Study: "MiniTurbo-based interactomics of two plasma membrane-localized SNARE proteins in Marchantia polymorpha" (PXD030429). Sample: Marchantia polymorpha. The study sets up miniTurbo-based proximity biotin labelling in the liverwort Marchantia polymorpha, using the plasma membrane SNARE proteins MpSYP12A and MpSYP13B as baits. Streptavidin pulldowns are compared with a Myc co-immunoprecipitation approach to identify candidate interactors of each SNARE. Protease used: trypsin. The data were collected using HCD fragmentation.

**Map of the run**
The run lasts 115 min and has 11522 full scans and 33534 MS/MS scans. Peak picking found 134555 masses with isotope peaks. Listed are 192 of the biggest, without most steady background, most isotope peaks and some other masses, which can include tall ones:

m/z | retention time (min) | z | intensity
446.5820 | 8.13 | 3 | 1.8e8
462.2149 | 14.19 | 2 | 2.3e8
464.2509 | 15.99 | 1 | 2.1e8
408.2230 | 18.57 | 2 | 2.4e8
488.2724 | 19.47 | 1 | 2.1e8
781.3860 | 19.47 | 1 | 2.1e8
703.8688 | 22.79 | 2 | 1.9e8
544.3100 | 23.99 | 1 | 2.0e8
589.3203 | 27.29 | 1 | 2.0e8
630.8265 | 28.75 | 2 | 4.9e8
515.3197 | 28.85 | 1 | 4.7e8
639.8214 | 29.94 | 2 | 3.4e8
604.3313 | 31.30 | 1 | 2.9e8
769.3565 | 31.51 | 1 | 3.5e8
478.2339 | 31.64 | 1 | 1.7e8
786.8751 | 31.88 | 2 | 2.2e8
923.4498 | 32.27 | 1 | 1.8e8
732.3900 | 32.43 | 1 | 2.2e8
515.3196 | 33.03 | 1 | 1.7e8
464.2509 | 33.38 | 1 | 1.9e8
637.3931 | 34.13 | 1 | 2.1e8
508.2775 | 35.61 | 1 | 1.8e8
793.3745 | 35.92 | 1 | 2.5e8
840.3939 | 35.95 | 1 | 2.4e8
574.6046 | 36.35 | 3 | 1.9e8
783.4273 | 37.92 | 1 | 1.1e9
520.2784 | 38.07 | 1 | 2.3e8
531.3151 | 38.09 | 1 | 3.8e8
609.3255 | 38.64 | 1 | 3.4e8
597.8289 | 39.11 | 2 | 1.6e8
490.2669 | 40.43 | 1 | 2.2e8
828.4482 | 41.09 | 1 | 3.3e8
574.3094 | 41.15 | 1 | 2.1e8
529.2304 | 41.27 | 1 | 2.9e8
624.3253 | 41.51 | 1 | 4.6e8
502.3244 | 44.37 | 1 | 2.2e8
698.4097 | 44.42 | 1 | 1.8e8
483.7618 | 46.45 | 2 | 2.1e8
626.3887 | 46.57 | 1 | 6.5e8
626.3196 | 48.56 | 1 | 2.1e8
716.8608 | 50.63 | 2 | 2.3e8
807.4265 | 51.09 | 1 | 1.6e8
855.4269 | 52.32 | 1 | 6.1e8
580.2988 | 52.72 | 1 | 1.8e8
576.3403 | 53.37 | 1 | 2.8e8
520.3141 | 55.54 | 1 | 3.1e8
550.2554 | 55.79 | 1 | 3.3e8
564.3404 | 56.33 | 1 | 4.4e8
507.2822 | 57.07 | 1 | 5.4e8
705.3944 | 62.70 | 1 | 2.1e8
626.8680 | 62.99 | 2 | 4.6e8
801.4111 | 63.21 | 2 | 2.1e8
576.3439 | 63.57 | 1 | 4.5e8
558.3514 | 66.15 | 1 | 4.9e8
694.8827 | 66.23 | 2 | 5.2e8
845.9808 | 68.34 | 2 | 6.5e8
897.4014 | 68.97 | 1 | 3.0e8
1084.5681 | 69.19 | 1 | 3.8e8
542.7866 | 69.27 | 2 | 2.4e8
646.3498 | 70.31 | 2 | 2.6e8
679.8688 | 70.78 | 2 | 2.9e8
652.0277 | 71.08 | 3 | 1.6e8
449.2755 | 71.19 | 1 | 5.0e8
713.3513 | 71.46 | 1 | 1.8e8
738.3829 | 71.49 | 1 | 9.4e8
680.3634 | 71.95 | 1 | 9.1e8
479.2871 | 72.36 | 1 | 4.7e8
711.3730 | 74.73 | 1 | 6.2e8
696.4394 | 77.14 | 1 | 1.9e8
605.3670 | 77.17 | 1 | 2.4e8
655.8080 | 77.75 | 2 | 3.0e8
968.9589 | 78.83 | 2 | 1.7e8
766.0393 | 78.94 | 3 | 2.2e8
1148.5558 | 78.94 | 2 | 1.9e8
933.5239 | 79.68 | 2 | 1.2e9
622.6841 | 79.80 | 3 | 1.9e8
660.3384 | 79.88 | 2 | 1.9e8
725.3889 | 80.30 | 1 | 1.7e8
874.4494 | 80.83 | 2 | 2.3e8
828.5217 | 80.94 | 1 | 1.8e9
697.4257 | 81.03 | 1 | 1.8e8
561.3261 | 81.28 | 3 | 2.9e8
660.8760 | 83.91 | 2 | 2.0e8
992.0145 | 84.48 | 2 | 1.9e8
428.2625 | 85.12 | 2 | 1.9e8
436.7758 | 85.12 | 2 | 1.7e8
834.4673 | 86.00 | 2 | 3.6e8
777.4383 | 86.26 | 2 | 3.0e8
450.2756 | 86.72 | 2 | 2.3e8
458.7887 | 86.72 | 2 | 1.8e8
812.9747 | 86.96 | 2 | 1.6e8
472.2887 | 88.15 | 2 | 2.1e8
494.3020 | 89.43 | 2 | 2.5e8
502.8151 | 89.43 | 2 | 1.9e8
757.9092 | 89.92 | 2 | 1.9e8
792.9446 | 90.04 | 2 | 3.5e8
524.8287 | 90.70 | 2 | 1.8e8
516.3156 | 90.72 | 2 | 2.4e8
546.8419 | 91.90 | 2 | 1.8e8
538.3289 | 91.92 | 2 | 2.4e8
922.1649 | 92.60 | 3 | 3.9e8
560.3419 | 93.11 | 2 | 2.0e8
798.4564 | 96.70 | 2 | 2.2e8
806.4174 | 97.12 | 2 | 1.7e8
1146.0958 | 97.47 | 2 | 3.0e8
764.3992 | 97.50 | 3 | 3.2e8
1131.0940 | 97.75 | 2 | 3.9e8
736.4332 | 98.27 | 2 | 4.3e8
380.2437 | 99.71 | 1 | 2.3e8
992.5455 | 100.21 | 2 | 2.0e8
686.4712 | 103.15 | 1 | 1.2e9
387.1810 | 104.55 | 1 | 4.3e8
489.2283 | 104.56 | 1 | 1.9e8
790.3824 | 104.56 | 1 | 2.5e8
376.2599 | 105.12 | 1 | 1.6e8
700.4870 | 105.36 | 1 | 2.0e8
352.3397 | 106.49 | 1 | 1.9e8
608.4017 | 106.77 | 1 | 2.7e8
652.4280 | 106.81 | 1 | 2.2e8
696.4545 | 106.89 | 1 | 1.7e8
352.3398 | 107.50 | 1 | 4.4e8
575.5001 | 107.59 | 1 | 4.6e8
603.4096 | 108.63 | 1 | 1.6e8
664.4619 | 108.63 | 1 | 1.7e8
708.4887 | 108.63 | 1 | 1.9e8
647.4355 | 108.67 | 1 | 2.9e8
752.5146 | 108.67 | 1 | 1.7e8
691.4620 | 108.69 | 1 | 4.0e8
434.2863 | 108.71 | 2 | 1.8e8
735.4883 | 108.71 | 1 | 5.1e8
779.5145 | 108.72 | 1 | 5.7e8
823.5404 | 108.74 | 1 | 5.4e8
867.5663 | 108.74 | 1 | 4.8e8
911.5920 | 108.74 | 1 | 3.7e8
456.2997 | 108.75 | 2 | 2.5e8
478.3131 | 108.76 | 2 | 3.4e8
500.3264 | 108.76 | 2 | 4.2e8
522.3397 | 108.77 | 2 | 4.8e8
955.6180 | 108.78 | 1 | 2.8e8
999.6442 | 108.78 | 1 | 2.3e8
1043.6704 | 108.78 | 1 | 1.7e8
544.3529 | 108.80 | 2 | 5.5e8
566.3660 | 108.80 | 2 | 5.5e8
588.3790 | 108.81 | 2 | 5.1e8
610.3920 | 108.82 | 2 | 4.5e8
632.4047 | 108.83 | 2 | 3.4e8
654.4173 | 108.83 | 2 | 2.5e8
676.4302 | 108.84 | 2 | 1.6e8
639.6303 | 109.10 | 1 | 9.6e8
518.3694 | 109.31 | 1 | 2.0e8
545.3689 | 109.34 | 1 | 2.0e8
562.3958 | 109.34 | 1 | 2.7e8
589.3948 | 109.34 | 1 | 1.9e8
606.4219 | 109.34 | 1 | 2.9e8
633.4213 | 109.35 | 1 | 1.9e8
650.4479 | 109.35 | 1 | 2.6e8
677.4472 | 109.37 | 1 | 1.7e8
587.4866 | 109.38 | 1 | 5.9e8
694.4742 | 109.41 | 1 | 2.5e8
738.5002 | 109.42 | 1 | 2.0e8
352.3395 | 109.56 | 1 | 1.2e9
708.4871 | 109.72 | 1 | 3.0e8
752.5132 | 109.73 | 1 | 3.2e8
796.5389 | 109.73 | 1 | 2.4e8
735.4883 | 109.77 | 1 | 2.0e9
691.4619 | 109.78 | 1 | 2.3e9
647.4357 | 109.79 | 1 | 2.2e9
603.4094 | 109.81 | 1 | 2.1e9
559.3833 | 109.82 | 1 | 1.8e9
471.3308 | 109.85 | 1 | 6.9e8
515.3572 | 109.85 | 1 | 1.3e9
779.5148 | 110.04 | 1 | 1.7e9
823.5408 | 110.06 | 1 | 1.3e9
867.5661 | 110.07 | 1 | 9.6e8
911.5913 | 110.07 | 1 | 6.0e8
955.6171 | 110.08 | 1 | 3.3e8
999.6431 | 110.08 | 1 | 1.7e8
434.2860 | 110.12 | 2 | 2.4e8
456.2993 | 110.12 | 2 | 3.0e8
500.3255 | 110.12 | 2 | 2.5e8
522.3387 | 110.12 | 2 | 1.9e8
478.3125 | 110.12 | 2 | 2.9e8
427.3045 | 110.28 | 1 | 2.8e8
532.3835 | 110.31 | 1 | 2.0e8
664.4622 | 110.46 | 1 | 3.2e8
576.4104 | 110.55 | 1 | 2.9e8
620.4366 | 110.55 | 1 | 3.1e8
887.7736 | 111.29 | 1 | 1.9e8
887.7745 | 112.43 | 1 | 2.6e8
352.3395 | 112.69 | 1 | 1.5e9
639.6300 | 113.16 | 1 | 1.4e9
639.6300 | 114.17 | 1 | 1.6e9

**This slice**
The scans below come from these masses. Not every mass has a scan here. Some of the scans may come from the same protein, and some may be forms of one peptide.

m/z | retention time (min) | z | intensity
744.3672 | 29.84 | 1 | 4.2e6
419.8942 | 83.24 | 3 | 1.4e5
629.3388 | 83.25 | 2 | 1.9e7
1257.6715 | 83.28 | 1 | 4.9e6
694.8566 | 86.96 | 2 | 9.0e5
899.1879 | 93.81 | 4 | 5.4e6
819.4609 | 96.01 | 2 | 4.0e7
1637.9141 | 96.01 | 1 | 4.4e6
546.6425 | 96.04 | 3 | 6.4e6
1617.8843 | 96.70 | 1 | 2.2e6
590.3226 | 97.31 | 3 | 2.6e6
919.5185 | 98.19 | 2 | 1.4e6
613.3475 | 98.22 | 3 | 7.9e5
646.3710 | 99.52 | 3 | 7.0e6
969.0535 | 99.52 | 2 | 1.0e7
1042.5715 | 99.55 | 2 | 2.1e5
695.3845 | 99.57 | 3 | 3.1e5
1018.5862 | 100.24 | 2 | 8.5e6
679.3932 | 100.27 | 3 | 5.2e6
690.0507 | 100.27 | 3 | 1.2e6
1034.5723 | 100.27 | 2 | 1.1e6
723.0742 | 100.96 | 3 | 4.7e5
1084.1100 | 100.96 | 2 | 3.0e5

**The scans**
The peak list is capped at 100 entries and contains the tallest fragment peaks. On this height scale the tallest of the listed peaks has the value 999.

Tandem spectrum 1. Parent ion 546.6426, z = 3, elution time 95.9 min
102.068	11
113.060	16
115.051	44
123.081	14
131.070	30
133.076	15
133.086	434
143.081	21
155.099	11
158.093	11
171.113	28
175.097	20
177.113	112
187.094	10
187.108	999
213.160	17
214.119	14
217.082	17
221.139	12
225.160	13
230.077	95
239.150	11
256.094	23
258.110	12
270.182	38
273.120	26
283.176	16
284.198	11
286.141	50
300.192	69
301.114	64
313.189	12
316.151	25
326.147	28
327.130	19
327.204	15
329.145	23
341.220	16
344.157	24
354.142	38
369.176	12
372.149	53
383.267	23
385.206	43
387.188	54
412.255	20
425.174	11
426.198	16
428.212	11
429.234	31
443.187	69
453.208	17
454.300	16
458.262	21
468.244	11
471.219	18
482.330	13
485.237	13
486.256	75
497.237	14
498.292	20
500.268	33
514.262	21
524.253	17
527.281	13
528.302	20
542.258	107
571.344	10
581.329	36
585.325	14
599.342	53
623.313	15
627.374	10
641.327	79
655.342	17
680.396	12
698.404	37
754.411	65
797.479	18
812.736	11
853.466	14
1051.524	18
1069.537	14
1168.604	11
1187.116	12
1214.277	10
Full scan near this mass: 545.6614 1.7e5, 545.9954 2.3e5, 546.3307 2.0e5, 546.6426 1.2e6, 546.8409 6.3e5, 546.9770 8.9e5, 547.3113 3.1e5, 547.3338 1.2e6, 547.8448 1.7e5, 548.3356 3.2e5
Potential peptides: {"GGDAAAVVLVTDVAVLPA": "99%"}
Assigned peaks: y2+ (187.108); b7+ (542.258); b3+ (230.077); b8+ (641.327); y3+ (300.192); b6+ (443.187); b9+ (754.411); b4+ (301.114); int(TDVA) (387.188); b5+ (372.149); int(DVA) (286.141); b2+ (115.051); int(DVAV) (385.206); int(AVV) (270.182); b5-H2O+ (354.142); int(LVTD) (429.234); int(AV) (171.113); a4+ (273.120); int(VTD) (316.151); a5+ (344.157); int(DAAA) (329.145); int(AVVL) (383.267); int(AA) (143.081); a7+ (514.262); int(VL) (213.160); int(TD) (217.082); b7-H2O+ (524.253); int(AAVV) (341.220); b8-H2O+ (623.313); b10+ (853.466); b12+ (1069.537); int(AAA) (214.119); int(AAAV) (313.189); int(DAA) (258.110); b13+ (1168.604); b6-H2O+ (425.174); int(AVL) (284.198)

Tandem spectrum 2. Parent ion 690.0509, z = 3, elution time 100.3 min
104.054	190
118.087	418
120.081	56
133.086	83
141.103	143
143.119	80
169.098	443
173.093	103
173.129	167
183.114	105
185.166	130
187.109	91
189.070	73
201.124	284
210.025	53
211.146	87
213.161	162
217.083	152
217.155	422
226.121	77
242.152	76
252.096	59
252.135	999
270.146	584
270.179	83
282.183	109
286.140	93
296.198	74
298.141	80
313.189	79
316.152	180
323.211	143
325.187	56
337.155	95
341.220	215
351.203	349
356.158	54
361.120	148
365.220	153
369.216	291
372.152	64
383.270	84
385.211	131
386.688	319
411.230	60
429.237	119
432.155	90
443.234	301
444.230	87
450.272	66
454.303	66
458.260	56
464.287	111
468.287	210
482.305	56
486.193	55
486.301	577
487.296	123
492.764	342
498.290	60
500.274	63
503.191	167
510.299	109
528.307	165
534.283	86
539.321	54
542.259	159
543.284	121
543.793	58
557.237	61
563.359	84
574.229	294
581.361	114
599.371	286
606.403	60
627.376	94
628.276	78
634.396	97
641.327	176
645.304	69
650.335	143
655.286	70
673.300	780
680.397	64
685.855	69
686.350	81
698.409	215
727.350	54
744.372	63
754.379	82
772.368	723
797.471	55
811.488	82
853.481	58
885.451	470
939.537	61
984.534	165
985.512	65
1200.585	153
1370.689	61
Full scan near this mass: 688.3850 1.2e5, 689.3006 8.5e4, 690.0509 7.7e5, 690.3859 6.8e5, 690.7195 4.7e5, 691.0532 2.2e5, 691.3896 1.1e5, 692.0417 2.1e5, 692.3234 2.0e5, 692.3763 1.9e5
Potential peptides: {"MGGDAAAVVLVTDVAVLPATVV": "99%"}
Assigned peaks: int(PAT-H2O) (252.135); b8+ (673.300); b9+ (772.368); int(PAT) (270.146); y5+ (486.301); b10+ (885.451); y2+ (217.155); y1+ (118.087); b7+ (574.229); int(PATV) (369.216); y6+ (599.371); int(AAVV) (341.220); y5-H2O+ (468.287); immonium M (104.054); int(VTD) (316.152); b6+ (503.191); b11+ (984.534); b13+ (1200.585); b4+ (361.120); int(DVAV) (385.211); int(LVTD) (429.237); y6-H2O+ (581.361); int(LPA) (282.183); int(DVA) (286.140); b5+ (432.155); int(VTD-H2O) (298.141); int(AAAV) (313.189); int(AAV) (242.152); b2+ (189.070); b8-H2O+ (655.286); a8+ (645.304); a9+ (744.372); b15+ (1370.689)

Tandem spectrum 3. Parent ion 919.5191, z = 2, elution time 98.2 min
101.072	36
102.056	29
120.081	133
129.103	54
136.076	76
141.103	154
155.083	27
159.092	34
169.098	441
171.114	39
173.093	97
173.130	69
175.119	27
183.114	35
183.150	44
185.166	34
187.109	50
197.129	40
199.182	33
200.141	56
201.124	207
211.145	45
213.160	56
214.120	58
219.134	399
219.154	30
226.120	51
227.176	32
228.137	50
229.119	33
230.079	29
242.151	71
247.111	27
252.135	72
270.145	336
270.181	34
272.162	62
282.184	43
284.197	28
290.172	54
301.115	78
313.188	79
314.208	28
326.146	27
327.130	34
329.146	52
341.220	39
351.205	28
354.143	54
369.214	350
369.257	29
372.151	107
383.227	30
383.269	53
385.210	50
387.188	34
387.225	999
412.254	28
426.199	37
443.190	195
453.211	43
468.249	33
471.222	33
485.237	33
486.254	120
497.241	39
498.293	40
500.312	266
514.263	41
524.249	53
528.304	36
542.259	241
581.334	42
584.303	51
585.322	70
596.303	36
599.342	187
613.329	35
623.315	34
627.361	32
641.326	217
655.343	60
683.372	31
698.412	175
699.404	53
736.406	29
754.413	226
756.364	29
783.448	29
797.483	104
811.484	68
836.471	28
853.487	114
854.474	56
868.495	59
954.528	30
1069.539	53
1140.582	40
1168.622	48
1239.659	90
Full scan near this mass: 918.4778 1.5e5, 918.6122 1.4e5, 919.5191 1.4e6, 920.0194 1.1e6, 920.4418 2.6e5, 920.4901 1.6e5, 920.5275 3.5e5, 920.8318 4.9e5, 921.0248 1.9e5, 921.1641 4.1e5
Compared with scan 1, this peptide measures about 200.12 Da heavier. The peaks in common include scan 1's b3+, b4+, b5+, b6+, b7+, b8+, b9+ and b13+. Moved by the same mass: that scan's y2+ to 387.225 (y4+ here), y3+ to 500.312 (y5+ here).
Potential peptides: {"GGDAAAVVLVTDVAVLPATV": "99%"}
Assigned peaks: y4+ (387.225); int(PA) (169.098); y2+ (219.134); y4-H2O+ (369.214); int(PAT) (270.145); y5+ (500.312); b7+ (542.259); b9+ (754.413); b8+ (641.326); y2-H2O+ (201.124); b6+ (443.190); int(PA-CO) (141.103); b10+ (853.487); b5+ (372.151); int(AT) (173.093); b14+ (1239.659); int(AAAV) (313.188); b4+ (301.115); int(PAT-H2O) (252.135); int(AAV) (242.151); y3-H2O+ (272.162); int(AAA) (214.120); int(VL) (213.160); b5-H2O+ (354.143); y3+ (290.172); b7-H2O+ (524.249); int(AVVL) (383.269); int(DAAA) (329.146); int(DVAV) (385.210); b13+ (1168.622); int(LP) (211.145); int(LP-CO) (183.150); int(LPA) (282.184); a7+ (514.263); int(AAVV) (341.220); int(AV) (171.114); a8+ (613.329); int(VL-CO) (185.166); b8-H2O+ (623.315); int(AVV) (270.181); int(TDVA) (387.188); b11+ (954.528); int(LPAT) (383.227); b9-H2O+ (736.406); b3+ (230.079); int(LVT) (314.208); int(AVL) (284.197); int(AT-H2O) (155.083)

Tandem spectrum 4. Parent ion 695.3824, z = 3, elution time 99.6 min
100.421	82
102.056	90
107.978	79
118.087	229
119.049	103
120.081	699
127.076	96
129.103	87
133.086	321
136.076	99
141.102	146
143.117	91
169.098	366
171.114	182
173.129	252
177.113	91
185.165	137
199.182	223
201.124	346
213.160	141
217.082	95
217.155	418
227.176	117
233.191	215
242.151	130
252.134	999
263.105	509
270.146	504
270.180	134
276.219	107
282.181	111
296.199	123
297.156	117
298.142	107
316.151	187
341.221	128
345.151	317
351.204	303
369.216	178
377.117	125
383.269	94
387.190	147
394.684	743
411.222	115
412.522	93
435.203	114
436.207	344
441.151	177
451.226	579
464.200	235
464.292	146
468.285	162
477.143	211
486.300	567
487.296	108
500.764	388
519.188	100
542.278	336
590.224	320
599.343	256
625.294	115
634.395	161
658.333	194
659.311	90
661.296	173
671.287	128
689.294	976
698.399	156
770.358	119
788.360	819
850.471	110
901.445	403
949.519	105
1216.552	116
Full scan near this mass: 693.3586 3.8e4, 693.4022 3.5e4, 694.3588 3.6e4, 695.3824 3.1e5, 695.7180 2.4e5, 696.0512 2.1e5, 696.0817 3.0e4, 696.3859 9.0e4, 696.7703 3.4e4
Against scan 2, the neutral mass is about 15.99 Da heavier. The peaks in common include that scan's y1+, y2+ and y5+. Shifted by that mass: that scan's b4+ to 377.117, b6+ to 519.188, b7+ to 590.224, b8+ to 689.294, b9+ to 788.360.
Potential peptides: {"M(ox)GGDAAAVVLVTDVAVLPATVV": "90%"}
Assigned peaks: int(PAT-H2O) (252.134); b8+ (689.294); b9+ (788.360); y5+ (486.300); int(PAT) (270.146); y2+ (217.155); b10+ (901.445); b7+ (590.224); y1+ (118.087); int(VTD) (316.151); int(PATV) (369.216); a8+ (661.296); y5-H2O+ (468.285); int(TDVA) (387.190); int(AVV) (270.180); int(AAV) (242.151); b8-H2O+ (671.287); int(AAVV) (341.221); b4+ (377.117); b9-H2O+ (770.358); b8-CH4SO+ (625.294); int(LPA) (282.181); int(VTD-H2O) (298.142); b6+ (519.188); int(AVVL) (383.269)

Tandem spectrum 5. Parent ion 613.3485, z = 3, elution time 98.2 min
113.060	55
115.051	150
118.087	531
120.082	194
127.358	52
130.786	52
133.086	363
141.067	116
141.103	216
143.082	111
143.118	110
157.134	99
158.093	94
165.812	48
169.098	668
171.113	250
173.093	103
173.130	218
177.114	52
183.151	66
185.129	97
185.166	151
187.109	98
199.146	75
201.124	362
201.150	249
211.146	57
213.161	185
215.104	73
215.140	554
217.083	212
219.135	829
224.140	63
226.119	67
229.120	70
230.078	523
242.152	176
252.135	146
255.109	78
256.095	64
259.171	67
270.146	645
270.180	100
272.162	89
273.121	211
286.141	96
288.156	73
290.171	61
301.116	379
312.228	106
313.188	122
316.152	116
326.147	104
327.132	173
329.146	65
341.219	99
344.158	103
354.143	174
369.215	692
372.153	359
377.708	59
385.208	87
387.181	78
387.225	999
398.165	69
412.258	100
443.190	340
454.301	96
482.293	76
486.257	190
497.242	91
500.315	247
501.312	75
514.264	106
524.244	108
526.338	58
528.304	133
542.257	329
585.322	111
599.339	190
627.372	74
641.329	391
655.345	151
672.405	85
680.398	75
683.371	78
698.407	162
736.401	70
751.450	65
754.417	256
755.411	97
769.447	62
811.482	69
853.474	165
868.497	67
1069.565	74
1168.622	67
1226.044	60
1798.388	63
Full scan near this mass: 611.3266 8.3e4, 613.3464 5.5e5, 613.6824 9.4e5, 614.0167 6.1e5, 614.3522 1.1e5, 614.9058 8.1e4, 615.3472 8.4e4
The same neutral mass as scan 3, at another charge and at about the same time. Shared peaks include scan 3's b8+, b9+, b10+, b13+, y2+, y3+, y4+ and y5+.
Potential peptides: {"GGDAAAVVLVTDVAVLPATV": "99%"}
Assigned peaks: y4+ (387.225); y2+ (219.135); y4-H2O+ (369.215); int(PA) (169.098); int(PAT) (270.146); y1+ (118.087); b3+ (230.078); b8+ (641.329); b4+ (301.116); y2-H2O+ (201.124); b5+ (372.153); b6+ (443.190); b7+ (542.257); b9+ (754.417); int(AV) (171.113); y5+ (500.315); int(PA-CO) (141.103); int(TD) (217.083); a4+ (273.121); int(VL) (213.161); int(AAV) (242.152); b5-H2O+ (354.143); b10+ (853.474); int(VL-CO) (185.166); b2+ (115.051); int(PAT-H2O) (252.135); int(AAAV) (313.188); int(VTD) (316.152); int(AA) (143.082); int(AV-CO) (143.118); b7-H2O+ (524.244); int(VVL) (312.228); a7+ (514.264); int(AT) (173.093); a5+ (344.158); int(AVV) (270.180); int(AAVV) (341.219); int(DV-CO) (187.109); int(DVA) (286.141); y3-H2O+ (272.162); int(DVAV) (385.208); int(VV) (199.146); b12+ (1069.565); int(DV) (215.104); b9-H2O+ (736.401); b13+ (1168.622); int(LP-CO) (183.151); int(DAAA) (329.146); y3+ (290.171); int(LP) (211.146)

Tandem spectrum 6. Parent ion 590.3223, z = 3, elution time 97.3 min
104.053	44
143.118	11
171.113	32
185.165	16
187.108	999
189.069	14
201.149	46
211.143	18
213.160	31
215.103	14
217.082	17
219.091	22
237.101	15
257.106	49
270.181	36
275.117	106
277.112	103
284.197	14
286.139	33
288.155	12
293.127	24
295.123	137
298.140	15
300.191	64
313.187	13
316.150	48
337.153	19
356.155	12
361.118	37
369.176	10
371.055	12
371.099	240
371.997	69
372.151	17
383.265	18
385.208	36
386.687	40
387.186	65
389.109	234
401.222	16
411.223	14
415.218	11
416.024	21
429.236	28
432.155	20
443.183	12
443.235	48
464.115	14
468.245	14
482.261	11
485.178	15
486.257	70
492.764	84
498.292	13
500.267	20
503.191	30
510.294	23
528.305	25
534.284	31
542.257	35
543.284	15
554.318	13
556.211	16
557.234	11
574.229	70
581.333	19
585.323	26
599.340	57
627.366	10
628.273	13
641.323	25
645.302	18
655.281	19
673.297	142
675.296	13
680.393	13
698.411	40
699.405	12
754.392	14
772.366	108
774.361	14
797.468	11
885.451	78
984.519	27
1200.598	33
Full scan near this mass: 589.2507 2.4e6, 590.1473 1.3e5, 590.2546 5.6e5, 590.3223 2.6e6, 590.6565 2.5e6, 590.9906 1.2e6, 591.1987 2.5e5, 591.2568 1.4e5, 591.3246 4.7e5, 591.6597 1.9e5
Compared with scan 1, the neutral mass is about 131.04 Da heavier. Recurring here: scan 1's y2+ and y3+. Moved by the same mass: that scan's b3+ to 361.118 (b4+ here), b4+ to 432.155 (b5+ here), b5+ to 503.191 (b6+ here), b6+ to 574.229 (b7+ here), b7+ to 673.297 (b8+ here).
Potential peptides: {"MGGDAAAVVLVTDVAVLPA": "99%"}
Assigned peaks: y2+ (187.108); b8+ (673.297); b9+ (772.366); b10+ (885.451); b7+ (574.229); int(TDVA) (387.186); y3+ (300.191); int(VTD) (316.150); immonium M (104.053); b4+ (361.118); int(AVV) (270.181); int(DVAV) (385.208); b13+ (1200.598); int(DVA) (286.139); int(AV) (171.113); int(VL) (213.160); b6+ (503.191); int(LVTD) (429.236); b11+ (984.519); b5+ (432.155); b8-H2O+ (655.281); a8+ (645.302); int(AVVL) (383.265); int(LP) (211.143); int(TD) (217.082); int(VL-CO) (185.165); int(VTD-H2O) (298.140); b6-H2O+ (485.178); b2+ (189.069); int(AVL) (284.197); int(DV) (215.103); int(AAAV) (313.187); int(AV-CO) (143.118); int(VTDV) (415.218)

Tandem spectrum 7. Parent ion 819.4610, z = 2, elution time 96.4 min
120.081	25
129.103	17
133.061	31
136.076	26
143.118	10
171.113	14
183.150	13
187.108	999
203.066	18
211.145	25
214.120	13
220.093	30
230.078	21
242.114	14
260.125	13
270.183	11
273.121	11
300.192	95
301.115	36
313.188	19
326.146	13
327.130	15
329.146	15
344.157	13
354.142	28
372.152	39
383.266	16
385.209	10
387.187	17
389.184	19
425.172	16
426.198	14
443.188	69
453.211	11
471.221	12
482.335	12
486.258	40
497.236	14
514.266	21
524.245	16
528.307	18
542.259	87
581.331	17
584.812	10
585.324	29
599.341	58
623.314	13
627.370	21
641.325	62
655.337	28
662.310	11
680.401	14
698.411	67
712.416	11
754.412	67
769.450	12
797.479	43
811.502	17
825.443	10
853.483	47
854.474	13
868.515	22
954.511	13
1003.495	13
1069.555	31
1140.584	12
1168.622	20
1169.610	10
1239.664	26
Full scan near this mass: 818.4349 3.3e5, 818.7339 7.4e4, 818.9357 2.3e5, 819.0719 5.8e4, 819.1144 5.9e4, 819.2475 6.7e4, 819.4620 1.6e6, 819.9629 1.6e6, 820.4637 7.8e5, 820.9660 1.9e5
The same neutral mass as scan 1, at another charge and at about the same time. Shared peaks include scan 1's b7+, b8+, b9+, b10+, b12+, b13+, y2+ and y3+.
Potential peptides: {"GGDAAAVVLVTDVAVLPA": "99%"}
Assigned peaks: y2+ (187.108); y3+ (300.192); b7+ (542.259); b6+ (443.188); b9+ (754.412); b8+ (641.325); b10+ (853.483); b5+ (372.152); b4+ (301.115); b12+ (1069.555); b5-H2O+ (354.142); b14+ (1239.664); int(LP) (211.145); b3+ (230.078); a7+ (514.266); b13+ (1168.622); int(AAAV) (313.188); int(TDVA) (387.187); b7-H2O+ (524.245); int(AVVL) (383.266); int(DAAA) (329.146); int(AV) (171.113); a5+ (344.157); b8-H2O+ (623.314); int(LP-CO) (183.150); int(AAA) (214.120); int(AVV) (270.183); a4+ (273.121); int(AV-CO) (143.118); int(DVAV) (385.209)

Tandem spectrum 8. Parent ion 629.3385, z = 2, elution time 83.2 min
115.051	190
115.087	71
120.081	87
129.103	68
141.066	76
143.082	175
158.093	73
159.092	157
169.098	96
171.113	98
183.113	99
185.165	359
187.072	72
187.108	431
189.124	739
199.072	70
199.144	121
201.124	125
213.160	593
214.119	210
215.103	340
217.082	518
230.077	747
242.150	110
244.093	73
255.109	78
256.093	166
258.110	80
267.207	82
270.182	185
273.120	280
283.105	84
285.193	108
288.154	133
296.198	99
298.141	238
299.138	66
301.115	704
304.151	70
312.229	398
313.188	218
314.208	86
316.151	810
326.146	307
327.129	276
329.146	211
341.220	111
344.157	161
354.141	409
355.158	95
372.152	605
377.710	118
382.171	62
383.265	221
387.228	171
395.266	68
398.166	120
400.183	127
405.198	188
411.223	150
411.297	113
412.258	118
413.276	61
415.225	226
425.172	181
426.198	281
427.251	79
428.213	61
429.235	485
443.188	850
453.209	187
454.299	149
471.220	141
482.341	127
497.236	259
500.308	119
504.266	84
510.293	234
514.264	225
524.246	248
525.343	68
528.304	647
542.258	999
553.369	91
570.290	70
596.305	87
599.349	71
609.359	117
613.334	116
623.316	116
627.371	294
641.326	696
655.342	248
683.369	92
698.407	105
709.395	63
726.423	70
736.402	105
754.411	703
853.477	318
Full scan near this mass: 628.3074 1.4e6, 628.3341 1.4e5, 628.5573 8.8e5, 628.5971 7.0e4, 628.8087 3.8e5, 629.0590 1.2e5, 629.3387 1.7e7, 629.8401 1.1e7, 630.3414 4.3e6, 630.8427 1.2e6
Relative to scan 1, the neutral mass is about 380.24 Da lighter. The peaks in common include scan 1's b3+, b4+, b5+, b6+, b7+, b8+, b9+ and b10+.
Potential peptides: {"GGDAAAVVLVTDVA": "99%"}
Assigned peaks: b7+ (542.258); b6+ (443.188); int(VTD) (316.151); b3+ (230.077); y2+ (189.124); b4+ (301.115); b9+ (754.411); b8+ (641.326); b5+ (372.152); int(LVTD) (429.235); b5-H2O+ (354.141); int(VVL) (312.229); b10+ (853.477); a4+ (273.120); b7-H2O+ (524.246); int(VTD-H2O) (298.141); a7+ (514.264); int(AVVL) (383.265); int(AAAV) (313.188); int(DAAA) (329.146); int(AAA) (214.119); b2+ (115.051); y4+ (405.198); int(AVV) (270.182); a5+ (344.157); b8-H2O+ (623.316); a8+ (613.334); int(VVLV) (411.297); int(AAVV) (341.220); int(AAV) (242.150); b9-H2O+ (736.402); y7-H2O+ (698.407); int(LVT-H2O) (296.198); y2-H2O+ (171.113); int(LVT) (314.208); y5+ (504.266); b4-H2O+ (283.105); int(DAA) (258.110); int(GDA) (244.093); y3+ (304.151); int(VLVT) (413.276)

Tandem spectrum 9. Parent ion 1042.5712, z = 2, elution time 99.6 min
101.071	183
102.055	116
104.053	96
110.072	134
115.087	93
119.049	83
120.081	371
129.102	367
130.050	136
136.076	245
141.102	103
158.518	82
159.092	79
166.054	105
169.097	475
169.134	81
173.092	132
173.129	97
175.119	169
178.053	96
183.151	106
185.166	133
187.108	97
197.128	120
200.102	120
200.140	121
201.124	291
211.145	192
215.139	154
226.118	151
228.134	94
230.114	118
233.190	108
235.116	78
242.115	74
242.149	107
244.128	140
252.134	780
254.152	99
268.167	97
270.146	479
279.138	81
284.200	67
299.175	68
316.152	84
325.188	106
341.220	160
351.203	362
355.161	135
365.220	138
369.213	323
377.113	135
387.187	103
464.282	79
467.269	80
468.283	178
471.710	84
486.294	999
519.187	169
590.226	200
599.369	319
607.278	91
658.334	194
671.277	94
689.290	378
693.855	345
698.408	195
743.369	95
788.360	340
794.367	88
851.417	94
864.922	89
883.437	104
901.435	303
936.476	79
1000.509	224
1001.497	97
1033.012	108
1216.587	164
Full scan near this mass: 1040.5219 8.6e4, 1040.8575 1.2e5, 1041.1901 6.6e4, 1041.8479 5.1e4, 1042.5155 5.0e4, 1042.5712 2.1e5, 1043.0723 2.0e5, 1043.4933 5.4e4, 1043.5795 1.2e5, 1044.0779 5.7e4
The same neutral mass as scan 4, at another charge and at about the same time. Shared peaks include scan 4's b4+, b6+, b7+, b8+, b9+, b10+ and y5+.
Potential peptides: {"M(ox)GGDAAAVVLVTDVAVLPATVV": "90%"}
Assigned peaks: y5+ (486.294); int(PAT-H2O) (252.134); int(PAT) (270.146); b8+ (689.290); b9+ (788.360); int(PATV) (369.213); y6+ (599.369); b10+ (901.435); b11+ (1000.509); b7+ (590.226); y5-H2O+ (468.283); b6+ (519.187); b13+ (1216.587); int(AAVV) (341.220); b4+ (377.113); int(AAV) (242.149); b10-H2O+ (883.437); int(TDVA) (387.187); immonium M (104.053); b8-H2O+ (671.277); int(VTD) (316.152)

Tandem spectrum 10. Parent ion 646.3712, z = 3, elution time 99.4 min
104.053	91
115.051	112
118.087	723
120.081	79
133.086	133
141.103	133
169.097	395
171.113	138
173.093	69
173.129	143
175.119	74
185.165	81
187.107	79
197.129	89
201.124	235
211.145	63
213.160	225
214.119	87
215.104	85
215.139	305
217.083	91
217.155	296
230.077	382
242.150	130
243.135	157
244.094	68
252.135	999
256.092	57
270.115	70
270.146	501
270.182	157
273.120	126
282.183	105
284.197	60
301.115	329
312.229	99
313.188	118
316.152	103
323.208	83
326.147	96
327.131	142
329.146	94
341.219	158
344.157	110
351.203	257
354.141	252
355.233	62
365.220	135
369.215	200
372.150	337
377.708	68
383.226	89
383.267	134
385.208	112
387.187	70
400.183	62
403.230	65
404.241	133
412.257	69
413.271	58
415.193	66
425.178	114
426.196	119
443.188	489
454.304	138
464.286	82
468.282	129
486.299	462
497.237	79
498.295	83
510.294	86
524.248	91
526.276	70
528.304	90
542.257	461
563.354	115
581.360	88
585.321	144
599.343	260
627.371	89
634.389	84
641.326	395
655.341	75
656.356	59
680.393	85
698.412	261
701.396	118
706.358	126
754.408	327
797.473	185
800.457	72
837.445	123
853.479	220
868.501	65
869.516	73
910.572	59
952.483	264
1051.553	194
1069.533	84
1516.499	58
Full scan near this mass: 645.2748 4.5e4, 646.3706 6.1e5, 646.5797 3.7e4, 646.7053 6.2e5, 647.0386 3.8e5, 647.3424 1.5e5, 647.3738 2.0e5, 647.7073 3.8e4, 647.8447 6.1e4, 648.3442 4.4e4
Relative to scan 5, this peptide measures about 99.07 Da heavier. Shared peaks include scan 5's b4+, b5+, b6+, b7+, b8+, b9+, b10+ and y1+. Shifted by that mass: that scan's y4+ to 486.299 (y5+ here).
Potential peptides: {"GGDAAAVVLVTDVAVLPATVV": "99%"}
Assigned peaks: int(PAT-H2O) (252.135); y1+ (118.087); int(PAT) (270.146); b6+ (443.188); y5+ (486.299); b7+ (542.257); b8+ (641.326); b3+ (230.077); b5+ (372.150); b4+ (301.115); b9+ (754.408); y2+ (217.155); b5-H2O+ (354.141); b10+ (853.479); int(PATV) (369.215); b12-H2O+ (1051.553); int(AAVV) (341.219); int(AVV) (270.182); int(AVVL) (383.267); int(AAV) (242.150); y5-H2O+ (468.282); a4+ (273.120); int(AAAV) (313.188); b6-H2O+ (425.178); int(DVAV) (385.208); b2+ (115.051); a5+ (344.157); int(LPA) (282.183); int(VTD) (316.152); int(VVL) (312.229); int(DAAA) (329.146); b7-H2O+ (524.248); int(LPAT) (383.226); y6-H2O+ (581.360); int(AAA) (214.119); int(TDVA) (387.187); int(GDA) (244.094); a6+ (415.193); int(AVL) (284.197)

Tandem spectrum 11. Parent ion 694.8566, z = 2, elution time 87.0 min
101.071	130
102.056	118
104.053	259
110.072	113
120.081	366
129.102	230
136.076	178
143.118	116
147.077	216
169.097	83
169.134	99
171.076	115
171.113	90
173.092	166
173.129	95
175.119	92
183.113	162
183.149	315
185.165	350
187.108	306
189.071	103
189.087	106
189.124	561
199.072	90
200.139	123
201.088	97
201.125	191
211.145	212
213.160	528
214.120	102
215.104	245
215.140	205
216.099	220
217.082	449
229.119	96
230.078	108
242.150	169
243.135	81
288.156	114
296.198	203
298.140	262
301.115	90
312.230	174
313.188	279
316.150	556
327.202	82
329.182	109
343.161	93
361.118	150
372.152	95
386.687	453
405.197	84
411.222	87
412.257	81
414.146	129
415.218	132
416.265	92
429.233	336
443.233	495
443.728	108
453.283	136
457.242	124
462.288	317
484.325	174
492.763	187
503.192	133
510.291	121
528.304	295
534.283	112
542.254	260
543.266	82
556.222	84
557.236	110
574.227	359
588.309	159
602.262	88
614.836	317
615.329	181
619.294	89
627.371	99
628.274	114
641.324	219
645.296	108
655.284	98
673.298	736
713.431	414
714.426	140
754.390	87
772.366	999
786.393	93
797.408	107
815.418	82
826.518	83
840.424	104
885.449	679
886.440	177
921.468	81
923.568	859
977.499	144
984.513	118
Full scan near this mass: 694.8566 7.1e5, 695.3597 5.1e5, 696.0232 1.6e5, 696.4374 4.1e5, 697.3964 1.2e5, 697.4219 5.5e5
Against scan 8, this peptide measures about 131.04 Da heavier. Shared peaks include that scan's y2+ and y4+. Shifted by that mass: that scan's b3+ to 361.118 (b4+ here), b5+ to 503.192 (b6+ here), b6+ to 574.227 (b7+ here), b7+ to 673.298 (b8+ here), b8+ to 772.366 (b9+ here).
Potential peptides: {"MGGDAAAVVLVTDVA": "99%"}
Assigned peaks: b9+ (772.366); b8+ (673.298); b10+ (885.449); y2+ (189.124); int(VTD) (316.150); b7+ (574.227); int(LVTD) (429.233); int(AAAV) (313.188); int(VTD-H2O) (298.140); immonium M (104.053); int(VVL) (312.230); int(AAV) (242.150); b4+ (361.118); b6+ (503.192); int(VTDV) (415.218); b5-H2O+ (414.146); b11+ (984.513); int(GGD) (230.078); b2+ (189.071); int(AAA) (214.120); b8-H2O+ (655.284); y2-H2O+ (171.113); int(GGDA) (301.115); b7-H2O+ (556.222); y4+ (405.197)

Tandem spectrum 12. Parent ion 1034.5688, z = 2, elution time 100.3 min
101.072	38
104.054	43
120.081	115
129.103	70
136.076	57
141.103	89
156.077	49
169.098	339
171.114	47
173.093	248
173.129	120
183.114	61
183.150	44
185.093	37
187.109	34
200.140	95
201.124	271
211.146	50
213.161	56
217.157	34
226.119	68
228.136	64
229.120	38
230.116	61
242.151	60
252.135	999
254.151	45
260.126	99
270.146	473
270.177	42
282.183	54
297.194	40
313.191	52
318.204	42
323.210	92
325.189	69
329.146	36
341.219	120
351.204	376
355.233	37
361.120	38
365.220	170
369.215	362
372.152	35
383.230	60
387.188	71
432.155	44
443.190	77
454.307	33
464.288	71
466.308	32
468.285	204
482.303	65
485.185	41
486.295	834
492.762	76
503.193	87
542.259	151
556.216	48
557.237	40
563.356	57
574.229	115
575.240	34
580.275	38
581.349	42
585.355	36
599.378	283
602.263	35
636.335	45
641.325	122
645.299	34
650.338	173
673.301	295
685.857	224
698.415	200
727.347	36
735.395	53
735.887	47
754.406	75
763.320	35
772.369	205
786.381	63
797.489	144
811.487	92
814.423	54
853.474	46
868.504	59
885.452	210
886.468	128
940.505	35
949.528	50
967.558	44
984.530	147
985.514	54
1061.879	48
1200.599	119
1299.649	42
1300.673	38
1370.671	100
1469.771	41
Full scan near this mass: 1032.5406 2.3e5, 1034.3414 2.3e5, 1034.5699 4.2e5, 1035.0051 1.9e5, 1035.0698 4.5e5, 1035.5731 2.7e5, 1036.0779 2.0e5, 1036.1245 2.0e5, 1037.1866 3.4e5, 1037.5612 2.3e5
The same neutral mass as scan 2, at another charge and at about the same time. Shared peaks include that scan's b8+, b9+, b10+, b11+, b13+, y2+, y5+ and y6+.
Potential peptides: {"MGGDAAAVVLVTDVAVLPATVV": "99%"}
Assigned peaks: int(PAT-H2O) (252.135); y5+ (486.295); int(PAT) (270.146); int(PATV) (369.215); b8+ (673.301); y6+ (599.378); b10+ (885.452); b9+ (772.369); y5-H2O+ (468.285); b11+ (984.530); int(AAVV) (341.219); b13+ (1200.599); b7+ (574.229); b6+ (503.193); int(TDVA) (387.188); int(LPAT) (383.230); int(AAV) (242.151); int(LPA) (282.183); b7-H2O+ (556.216); b5+ (432.155); immonium M (104.054); y3+ (318.204); b16+ (1469.771); b6-H2O+ (485.185); b4+ (361.120); int(DAAA) (329.146); y2+ (217.157)

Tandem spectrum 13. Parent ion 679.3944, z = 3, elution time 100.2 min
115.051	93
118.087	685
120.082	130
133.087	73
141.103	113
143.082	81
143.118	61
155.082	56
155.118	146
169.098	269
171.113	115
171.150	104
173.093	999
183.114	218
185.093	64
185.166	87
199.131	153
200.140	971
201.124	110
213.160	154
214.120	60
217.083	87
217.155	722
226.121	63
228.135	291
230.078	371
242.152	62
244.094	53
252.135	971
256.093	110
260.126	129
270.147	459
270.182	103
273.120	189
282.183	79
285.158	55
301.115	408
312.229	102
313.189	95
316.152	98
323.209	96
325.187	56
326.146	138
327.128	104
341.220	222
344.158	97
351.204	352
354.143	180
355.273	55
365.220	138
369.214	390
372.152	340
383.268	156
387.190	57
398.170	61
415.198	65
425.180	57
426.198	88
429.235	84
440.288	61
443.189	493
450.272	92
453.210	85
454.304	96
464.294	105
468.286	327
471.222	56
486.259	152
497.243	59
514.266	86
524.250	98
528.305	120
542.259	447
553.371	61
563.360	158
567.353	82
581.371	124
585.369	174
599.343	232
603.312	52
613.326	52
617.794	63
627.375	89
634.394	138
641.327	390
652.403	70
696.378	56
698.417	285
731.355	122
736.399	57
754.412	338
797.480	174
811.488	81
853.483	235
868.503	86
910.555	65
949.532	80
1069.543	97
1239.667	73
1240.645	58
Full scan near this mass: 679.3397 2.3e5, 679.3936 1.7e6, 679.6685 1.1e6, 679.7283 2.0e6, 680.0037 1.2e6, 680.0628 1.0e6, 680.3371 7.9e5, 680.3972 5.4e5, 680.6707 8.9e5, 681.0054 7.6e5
Relative to scan 10, the neutral mass is about 99.07 Da heavier. The peaks in common include scan 10's b5+, b6+, b7+, b8+, b9+, b10+, y1+ and y2+. Shifted by that mass: that scan's y5+ to 585.369 (y6+ here).
Potential peptides: {"GGDAAAVVLVTDVAVLPATVVV": "99%"}
Assigned peaks: int(PAT-H2O) (252.135); y2+ (217.155); y1+ (118.087); b6+ (443.189); int(PAT) (270.147); b7+ (542.259); b4+ (301.115); int(PATV) (369.214); b8+ (641.327); b3+ (230.078); b5+ (372.152); b9+ (754.412); int(PATVV) (468.286); b10+ (853.483); int(AAVV) (341.220); a4+ (273.120); b5-H2O+ (354.143); y6+ (585.369); int(AVVL) (383.268); int(AVV) (270.182); int(VVL) (312.229); int(VTD) (316.152); b7-H2O+ (524.250); b12+ (1069.543); a5+ (344.158); int(AAAV) (313.189); b2+ (115.051); a7+ (514.266); int(LVTD) (429.235); y6-H2O+ (567.353); int(LPA) (282.183); b14+ (1239.667); a6+ (415.198); int(AAV) (242.152); int(AAA) (214.120); int(TDVA) (387.190); b9-H2O+ (736.399); b6-H2O+ (425.180); int(GDA) (244.094)

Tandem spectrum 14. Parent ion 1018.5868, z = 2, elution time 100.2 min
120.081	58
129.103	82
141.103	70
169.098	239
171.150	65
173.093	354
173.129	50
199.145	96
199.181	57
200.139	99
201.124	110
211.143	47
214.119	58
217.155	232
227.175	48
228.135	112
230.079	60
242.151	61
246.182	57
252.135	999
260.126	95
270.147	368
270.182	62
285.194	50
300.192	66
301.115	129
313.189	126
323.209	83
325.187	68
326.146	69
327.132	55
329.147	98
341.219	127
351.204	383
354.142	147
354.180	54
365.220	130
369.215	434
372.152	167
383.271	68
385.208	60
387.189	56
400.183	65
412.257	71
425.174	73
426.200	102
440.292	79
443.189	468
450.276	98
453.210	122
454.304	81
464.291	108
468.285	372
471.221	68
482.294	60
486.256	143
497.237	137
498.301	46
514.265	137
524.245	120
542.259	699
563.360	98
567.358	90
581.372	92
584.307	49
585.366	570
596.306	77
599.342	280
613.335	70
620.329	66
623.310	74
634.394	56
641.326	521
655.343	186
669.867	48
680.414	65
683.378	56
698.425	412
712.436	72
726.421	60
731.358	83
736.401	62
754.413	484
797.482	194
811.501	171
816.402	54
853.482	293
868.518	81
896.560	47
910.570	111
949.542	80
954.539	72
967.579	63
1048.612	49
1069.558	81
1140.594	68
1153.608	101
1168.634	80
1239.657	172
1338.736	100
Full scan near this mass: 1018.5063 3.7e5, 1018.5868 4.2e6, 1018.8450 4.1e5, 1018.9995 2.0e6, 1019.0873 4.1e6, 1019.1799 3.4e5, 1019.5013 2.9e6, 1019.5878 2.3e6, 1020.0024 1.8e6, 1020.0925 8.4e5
The same neutral mass as scan 13, at another charge and at about the same time. Shared peaks include scan 13's b7+, b8+, b9+, b10+, b12+, b14+, y2+ and y6+.
Potential peptides: {"GGDAAAVVLVTDVAVLPATVVV": "99%"}
Assigned peaks: int(PAT-H2O) (252.135); b7+ (542.259); y6+ (585.366); b8+ (641.326); b9+ (754.413); b6+ (443.189); int(PATV) (369.215); int(PATVV) (468.285); int(PAT) (270.147); b10+ (853.482); y2+ (217.155); b14+ (1239.657); b5+ (372.152); b5-H2O+ (354.142); a7+ (514.265); b4+ (301.115); int(AAVV) (341.219); int(AAAV) (313.189); b7-H2O+ (524.245); b15+ (1338.736); int(DAAA) (329.147); y2-H2O+ (199.145); y6-H2O+ (567.358); b12+ (1069.558); b13+ (1168.634); b8-H2O+ (623.310); b6-H2O+ (425.174); b11+ (954.539); a8+ (613.335); int(TVV) (300.192); b9-H2O+ (736.401); int(AVV) (270.182); int(AAV) (242.151); int(DVAV) (385.208); b3+ (230.079); a9+ (726.421); int(AAA) (214.119); int(TDVA) (387.189)

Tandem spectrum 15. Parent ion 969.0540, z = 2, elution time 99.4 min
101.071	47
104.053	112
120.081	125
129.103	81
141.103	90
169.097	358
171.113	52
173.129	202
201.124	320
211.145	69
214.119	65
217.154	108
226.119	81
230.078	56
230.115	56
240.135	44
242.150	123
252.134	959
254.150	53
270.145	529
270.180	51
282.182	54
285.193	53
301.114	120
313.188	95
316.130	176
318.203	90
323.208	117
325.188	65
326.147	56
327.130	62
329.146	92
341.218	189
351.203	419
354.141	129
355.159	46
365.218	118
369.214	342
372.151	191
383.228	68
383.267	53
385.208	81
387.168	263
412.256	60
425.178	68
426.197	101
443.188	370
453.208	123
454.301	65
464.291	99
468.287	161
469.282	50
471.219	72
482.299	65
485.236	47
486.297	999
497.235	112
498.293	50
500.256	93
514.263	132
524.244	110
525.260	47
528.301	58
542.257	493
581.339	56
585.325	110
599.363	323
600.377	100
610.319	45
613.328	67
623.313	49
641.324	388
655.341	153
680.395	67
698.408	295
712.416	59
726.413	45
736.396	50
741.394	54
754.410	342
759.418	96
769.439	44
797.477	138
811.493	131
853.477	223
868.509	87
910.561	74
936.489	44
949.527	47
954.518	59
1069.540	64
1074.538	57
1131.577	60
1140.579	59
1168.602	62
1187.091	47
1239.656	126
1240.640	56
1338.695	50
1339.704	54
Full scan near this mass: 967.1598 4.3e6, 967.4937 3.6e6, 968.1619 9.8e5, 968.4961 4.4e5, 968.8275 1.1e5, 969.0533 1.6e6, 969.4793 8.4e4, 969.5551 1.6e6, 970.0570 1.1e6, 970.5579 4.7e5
Same neutral mass as scan 10, in a different charge state and at about the same time. Recurring here: that scan's b5+, b6+, b7+, b8+, b9+, b10+, y2+ and y5+.
Potential peptides: {"GGDAAAVVLVTDVAVLPATVV": "99%"}
Assigned peaks: y5+ (486.297); int(PAT-H2O) (252.134); int(PAT) (270.145); b7+ (542.257); b8+ (641.324); b6+ (443.188); int(PATV) (369.214); b9+ (754.410); b10+ (853.477); b5+ (372.151); int(AAVV) (341.218); y5-H2O+ (468.287); a7+ (514.263); b5-H2O+ (354.141); b14+ (1239.656); int(AAV) (242.150); b4+ (301.114); b7-H2O+ (524.244); y2+ (217.154); int(AAAV) (313.188); int(DAAA) (329.146); y3+ (318.203); int(DVAV) (385.208); b6-H2O+ (425.178); int(LPAT) (383.228); a8+ (613.328); int(AAA) (214.119); b11+ (954.518); b3+ (230.078); int(LPA) (282.182); int(AVVL) (383.267); int(AVV) (270.180); b9-H2O+ (736.396); b8-H2O+ (623.313); a9+ (726.413)

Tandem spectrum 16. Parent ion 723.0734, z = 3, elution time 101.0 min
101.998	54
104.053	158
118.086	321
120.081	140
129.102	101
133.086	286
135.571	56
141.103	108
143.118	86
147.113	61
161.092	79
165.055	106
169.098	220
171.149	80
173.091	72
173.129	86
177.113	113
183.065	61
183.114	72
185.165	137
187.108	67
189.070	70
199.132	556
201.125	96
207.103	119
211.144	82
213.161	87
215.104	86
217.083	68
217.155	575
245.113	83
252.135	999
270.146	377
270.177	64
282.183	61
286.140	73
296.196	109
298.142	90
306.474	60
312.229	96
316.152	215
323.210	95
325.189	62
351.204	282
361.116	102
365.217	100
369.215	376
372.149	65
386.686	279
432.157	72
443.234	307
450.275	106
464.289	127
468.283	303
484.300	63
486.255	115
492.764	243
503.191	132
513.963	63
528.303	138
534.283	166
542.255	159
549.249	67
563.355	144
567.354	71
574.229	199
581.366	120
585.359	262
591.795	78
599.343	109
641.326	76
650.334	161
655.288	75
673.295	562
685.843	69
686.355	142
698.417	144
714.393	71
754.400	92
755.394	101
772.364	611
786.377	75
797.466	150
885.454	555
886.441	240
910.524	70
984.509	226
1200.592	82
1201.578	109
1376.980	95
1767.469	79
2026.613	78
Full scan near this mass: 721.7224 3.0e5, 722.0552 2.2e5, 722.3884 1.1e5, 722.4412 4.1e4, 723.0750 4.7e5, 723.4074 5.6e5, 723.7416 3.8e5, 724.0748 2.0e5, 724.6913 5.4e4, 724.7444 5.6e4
Compared with scan 2, this peptide measures about 99.07 Da heavier. Shared peaks include scan 2's b6+, b7+, b8+, b9+, b10+, b13+, y1+ and y2+. Moved by the same mass: scan 2's y5+ to 585.359 (y6+ here).
Potential peptides: {"MGGDAAAVVLVTDVAVLPATVVV": "99%"}
Assigned peaks: int(PAT-H2O) (252.135); b9+ (772.364); y2+ (217.155); b8+ (673.295); b10+ (885.454); int(PAT) (270.146); int(PATV) (369.215); y1+ (118.086); int(PATVV) (468.283); y6+ (585.359); b11+ (984.509); int(VTD) (316.152); b7+ (574.229); immonium M (104.053); b6+ (503.191); b4+ (361.116); int(VVL) (312.229); int(VTD-H2O) (298.142); b13+ (1200.592); b8-H2O+ (655.288); int(DVA) (286.140); b5+ (432.157); y6-H2O+ (567.354); b2+ (189.070); int(LPA) (282.183)

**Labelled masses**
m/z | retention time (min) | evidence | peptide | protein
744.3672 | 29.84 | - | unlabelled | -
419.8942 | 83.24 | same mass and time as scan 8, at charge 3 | GGDAAAVVLVTDVA | Anamorsin homolog (A0AAF6BI97)
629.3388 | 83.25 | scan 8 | GGDAAAVVLVTDVA | Anamorsin homolog (A0AAF6BI97)
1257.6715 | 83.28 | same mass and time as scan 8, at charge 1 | GGDAAAVVLVTDVA | Anamorsin homolog (A0AAF6BI97)
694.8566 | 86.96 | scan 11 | MGGDAAAVVLVTDVA | Anamorsin homolog (A0AAF6BI97)
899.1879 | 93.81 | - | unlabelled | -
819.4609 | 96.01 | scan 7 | GGDAAAVVLVTDVAVLPA | Anamorsin homolog (A0AAF6BI97)
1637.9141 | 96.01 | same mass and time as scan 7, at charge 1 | GGDAAAVVLVTDVAVLPA | Anamorsin homolog (A0AAF6BI97)
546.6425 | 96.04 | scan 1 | GGDAAAVVLVTDVAVLPA | Anamorsin homolog (A0AAF6BI97)
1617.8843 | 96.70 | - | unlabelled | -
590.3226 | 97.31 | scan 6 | MGGDAAAVVLVTDVAVLPA | Anamorsin homolog (A0AAF6BI97)
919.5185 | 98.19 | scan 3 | GGDAAAVVLVTDVAVLPATV | Anamorsin homolog (A0AAF6BI97)
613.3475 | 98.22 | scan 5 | GGDAAAVVLVTDVAVLPATV | Anamorsin homolog (A0AAF6BI97)
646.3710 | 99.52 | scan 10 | GGDAAAVVLVTDVAVLPATVV | Anamorsin homolog (A0AAF6BI97)
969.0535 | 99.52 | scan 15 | GGDAAAVVLVTDVAVLPATVV | Anamorsin homolog (A0AAF6BI97)
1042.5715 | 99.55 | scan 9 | M(ox)GGDAAAVVLVTDVAVLPATVV | Anamorsin homolog (A0AAF6BI97)
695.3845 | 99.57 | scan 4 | M(ox)GGDAAAVVLVTDVAVLPATVV | Anamorsin homolog (A0AAF6BI97)
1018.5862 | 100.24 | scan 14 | GGDAAAVVLVTDVAVLPATVVV | Anamorsin homolog (A0AAF6BI97)
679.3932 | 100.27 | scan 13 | GGDAAAVVLVTDVAVLPATVVV | Anamorsin homolog (A0AAF6BI97)
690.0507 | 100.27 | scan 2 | MGGDAAAVVLVTDVAVLPATVV | Anamorsin homolog (A0AAF6BI97)
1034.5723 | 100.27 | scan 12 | MGGDAAAVVLVTDVAVLPATVV | Anamorsin homolog (A0AAF6BI97)
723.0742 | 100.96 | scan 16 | MGGDAAAVVLVTDVAVLPATVVV | Anamorsin homolog (A0AAF6BI97)
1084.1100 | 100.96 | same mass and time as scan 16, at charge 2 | MGGDAAAVVLVTDVAVLPATVVV | Anamorsin homolog (A0AAF6BI97)

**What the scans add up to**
- Scans 1, 2, 3, 4, 5, 6, 7, 8, 9, 10, 11, 12, 13, 14, 15 and 16: 9 peptides of Anamorsin homolog (Mp_5g14280, A0AAF6BI97). These scans cover residues 1-23 of its 336 residues.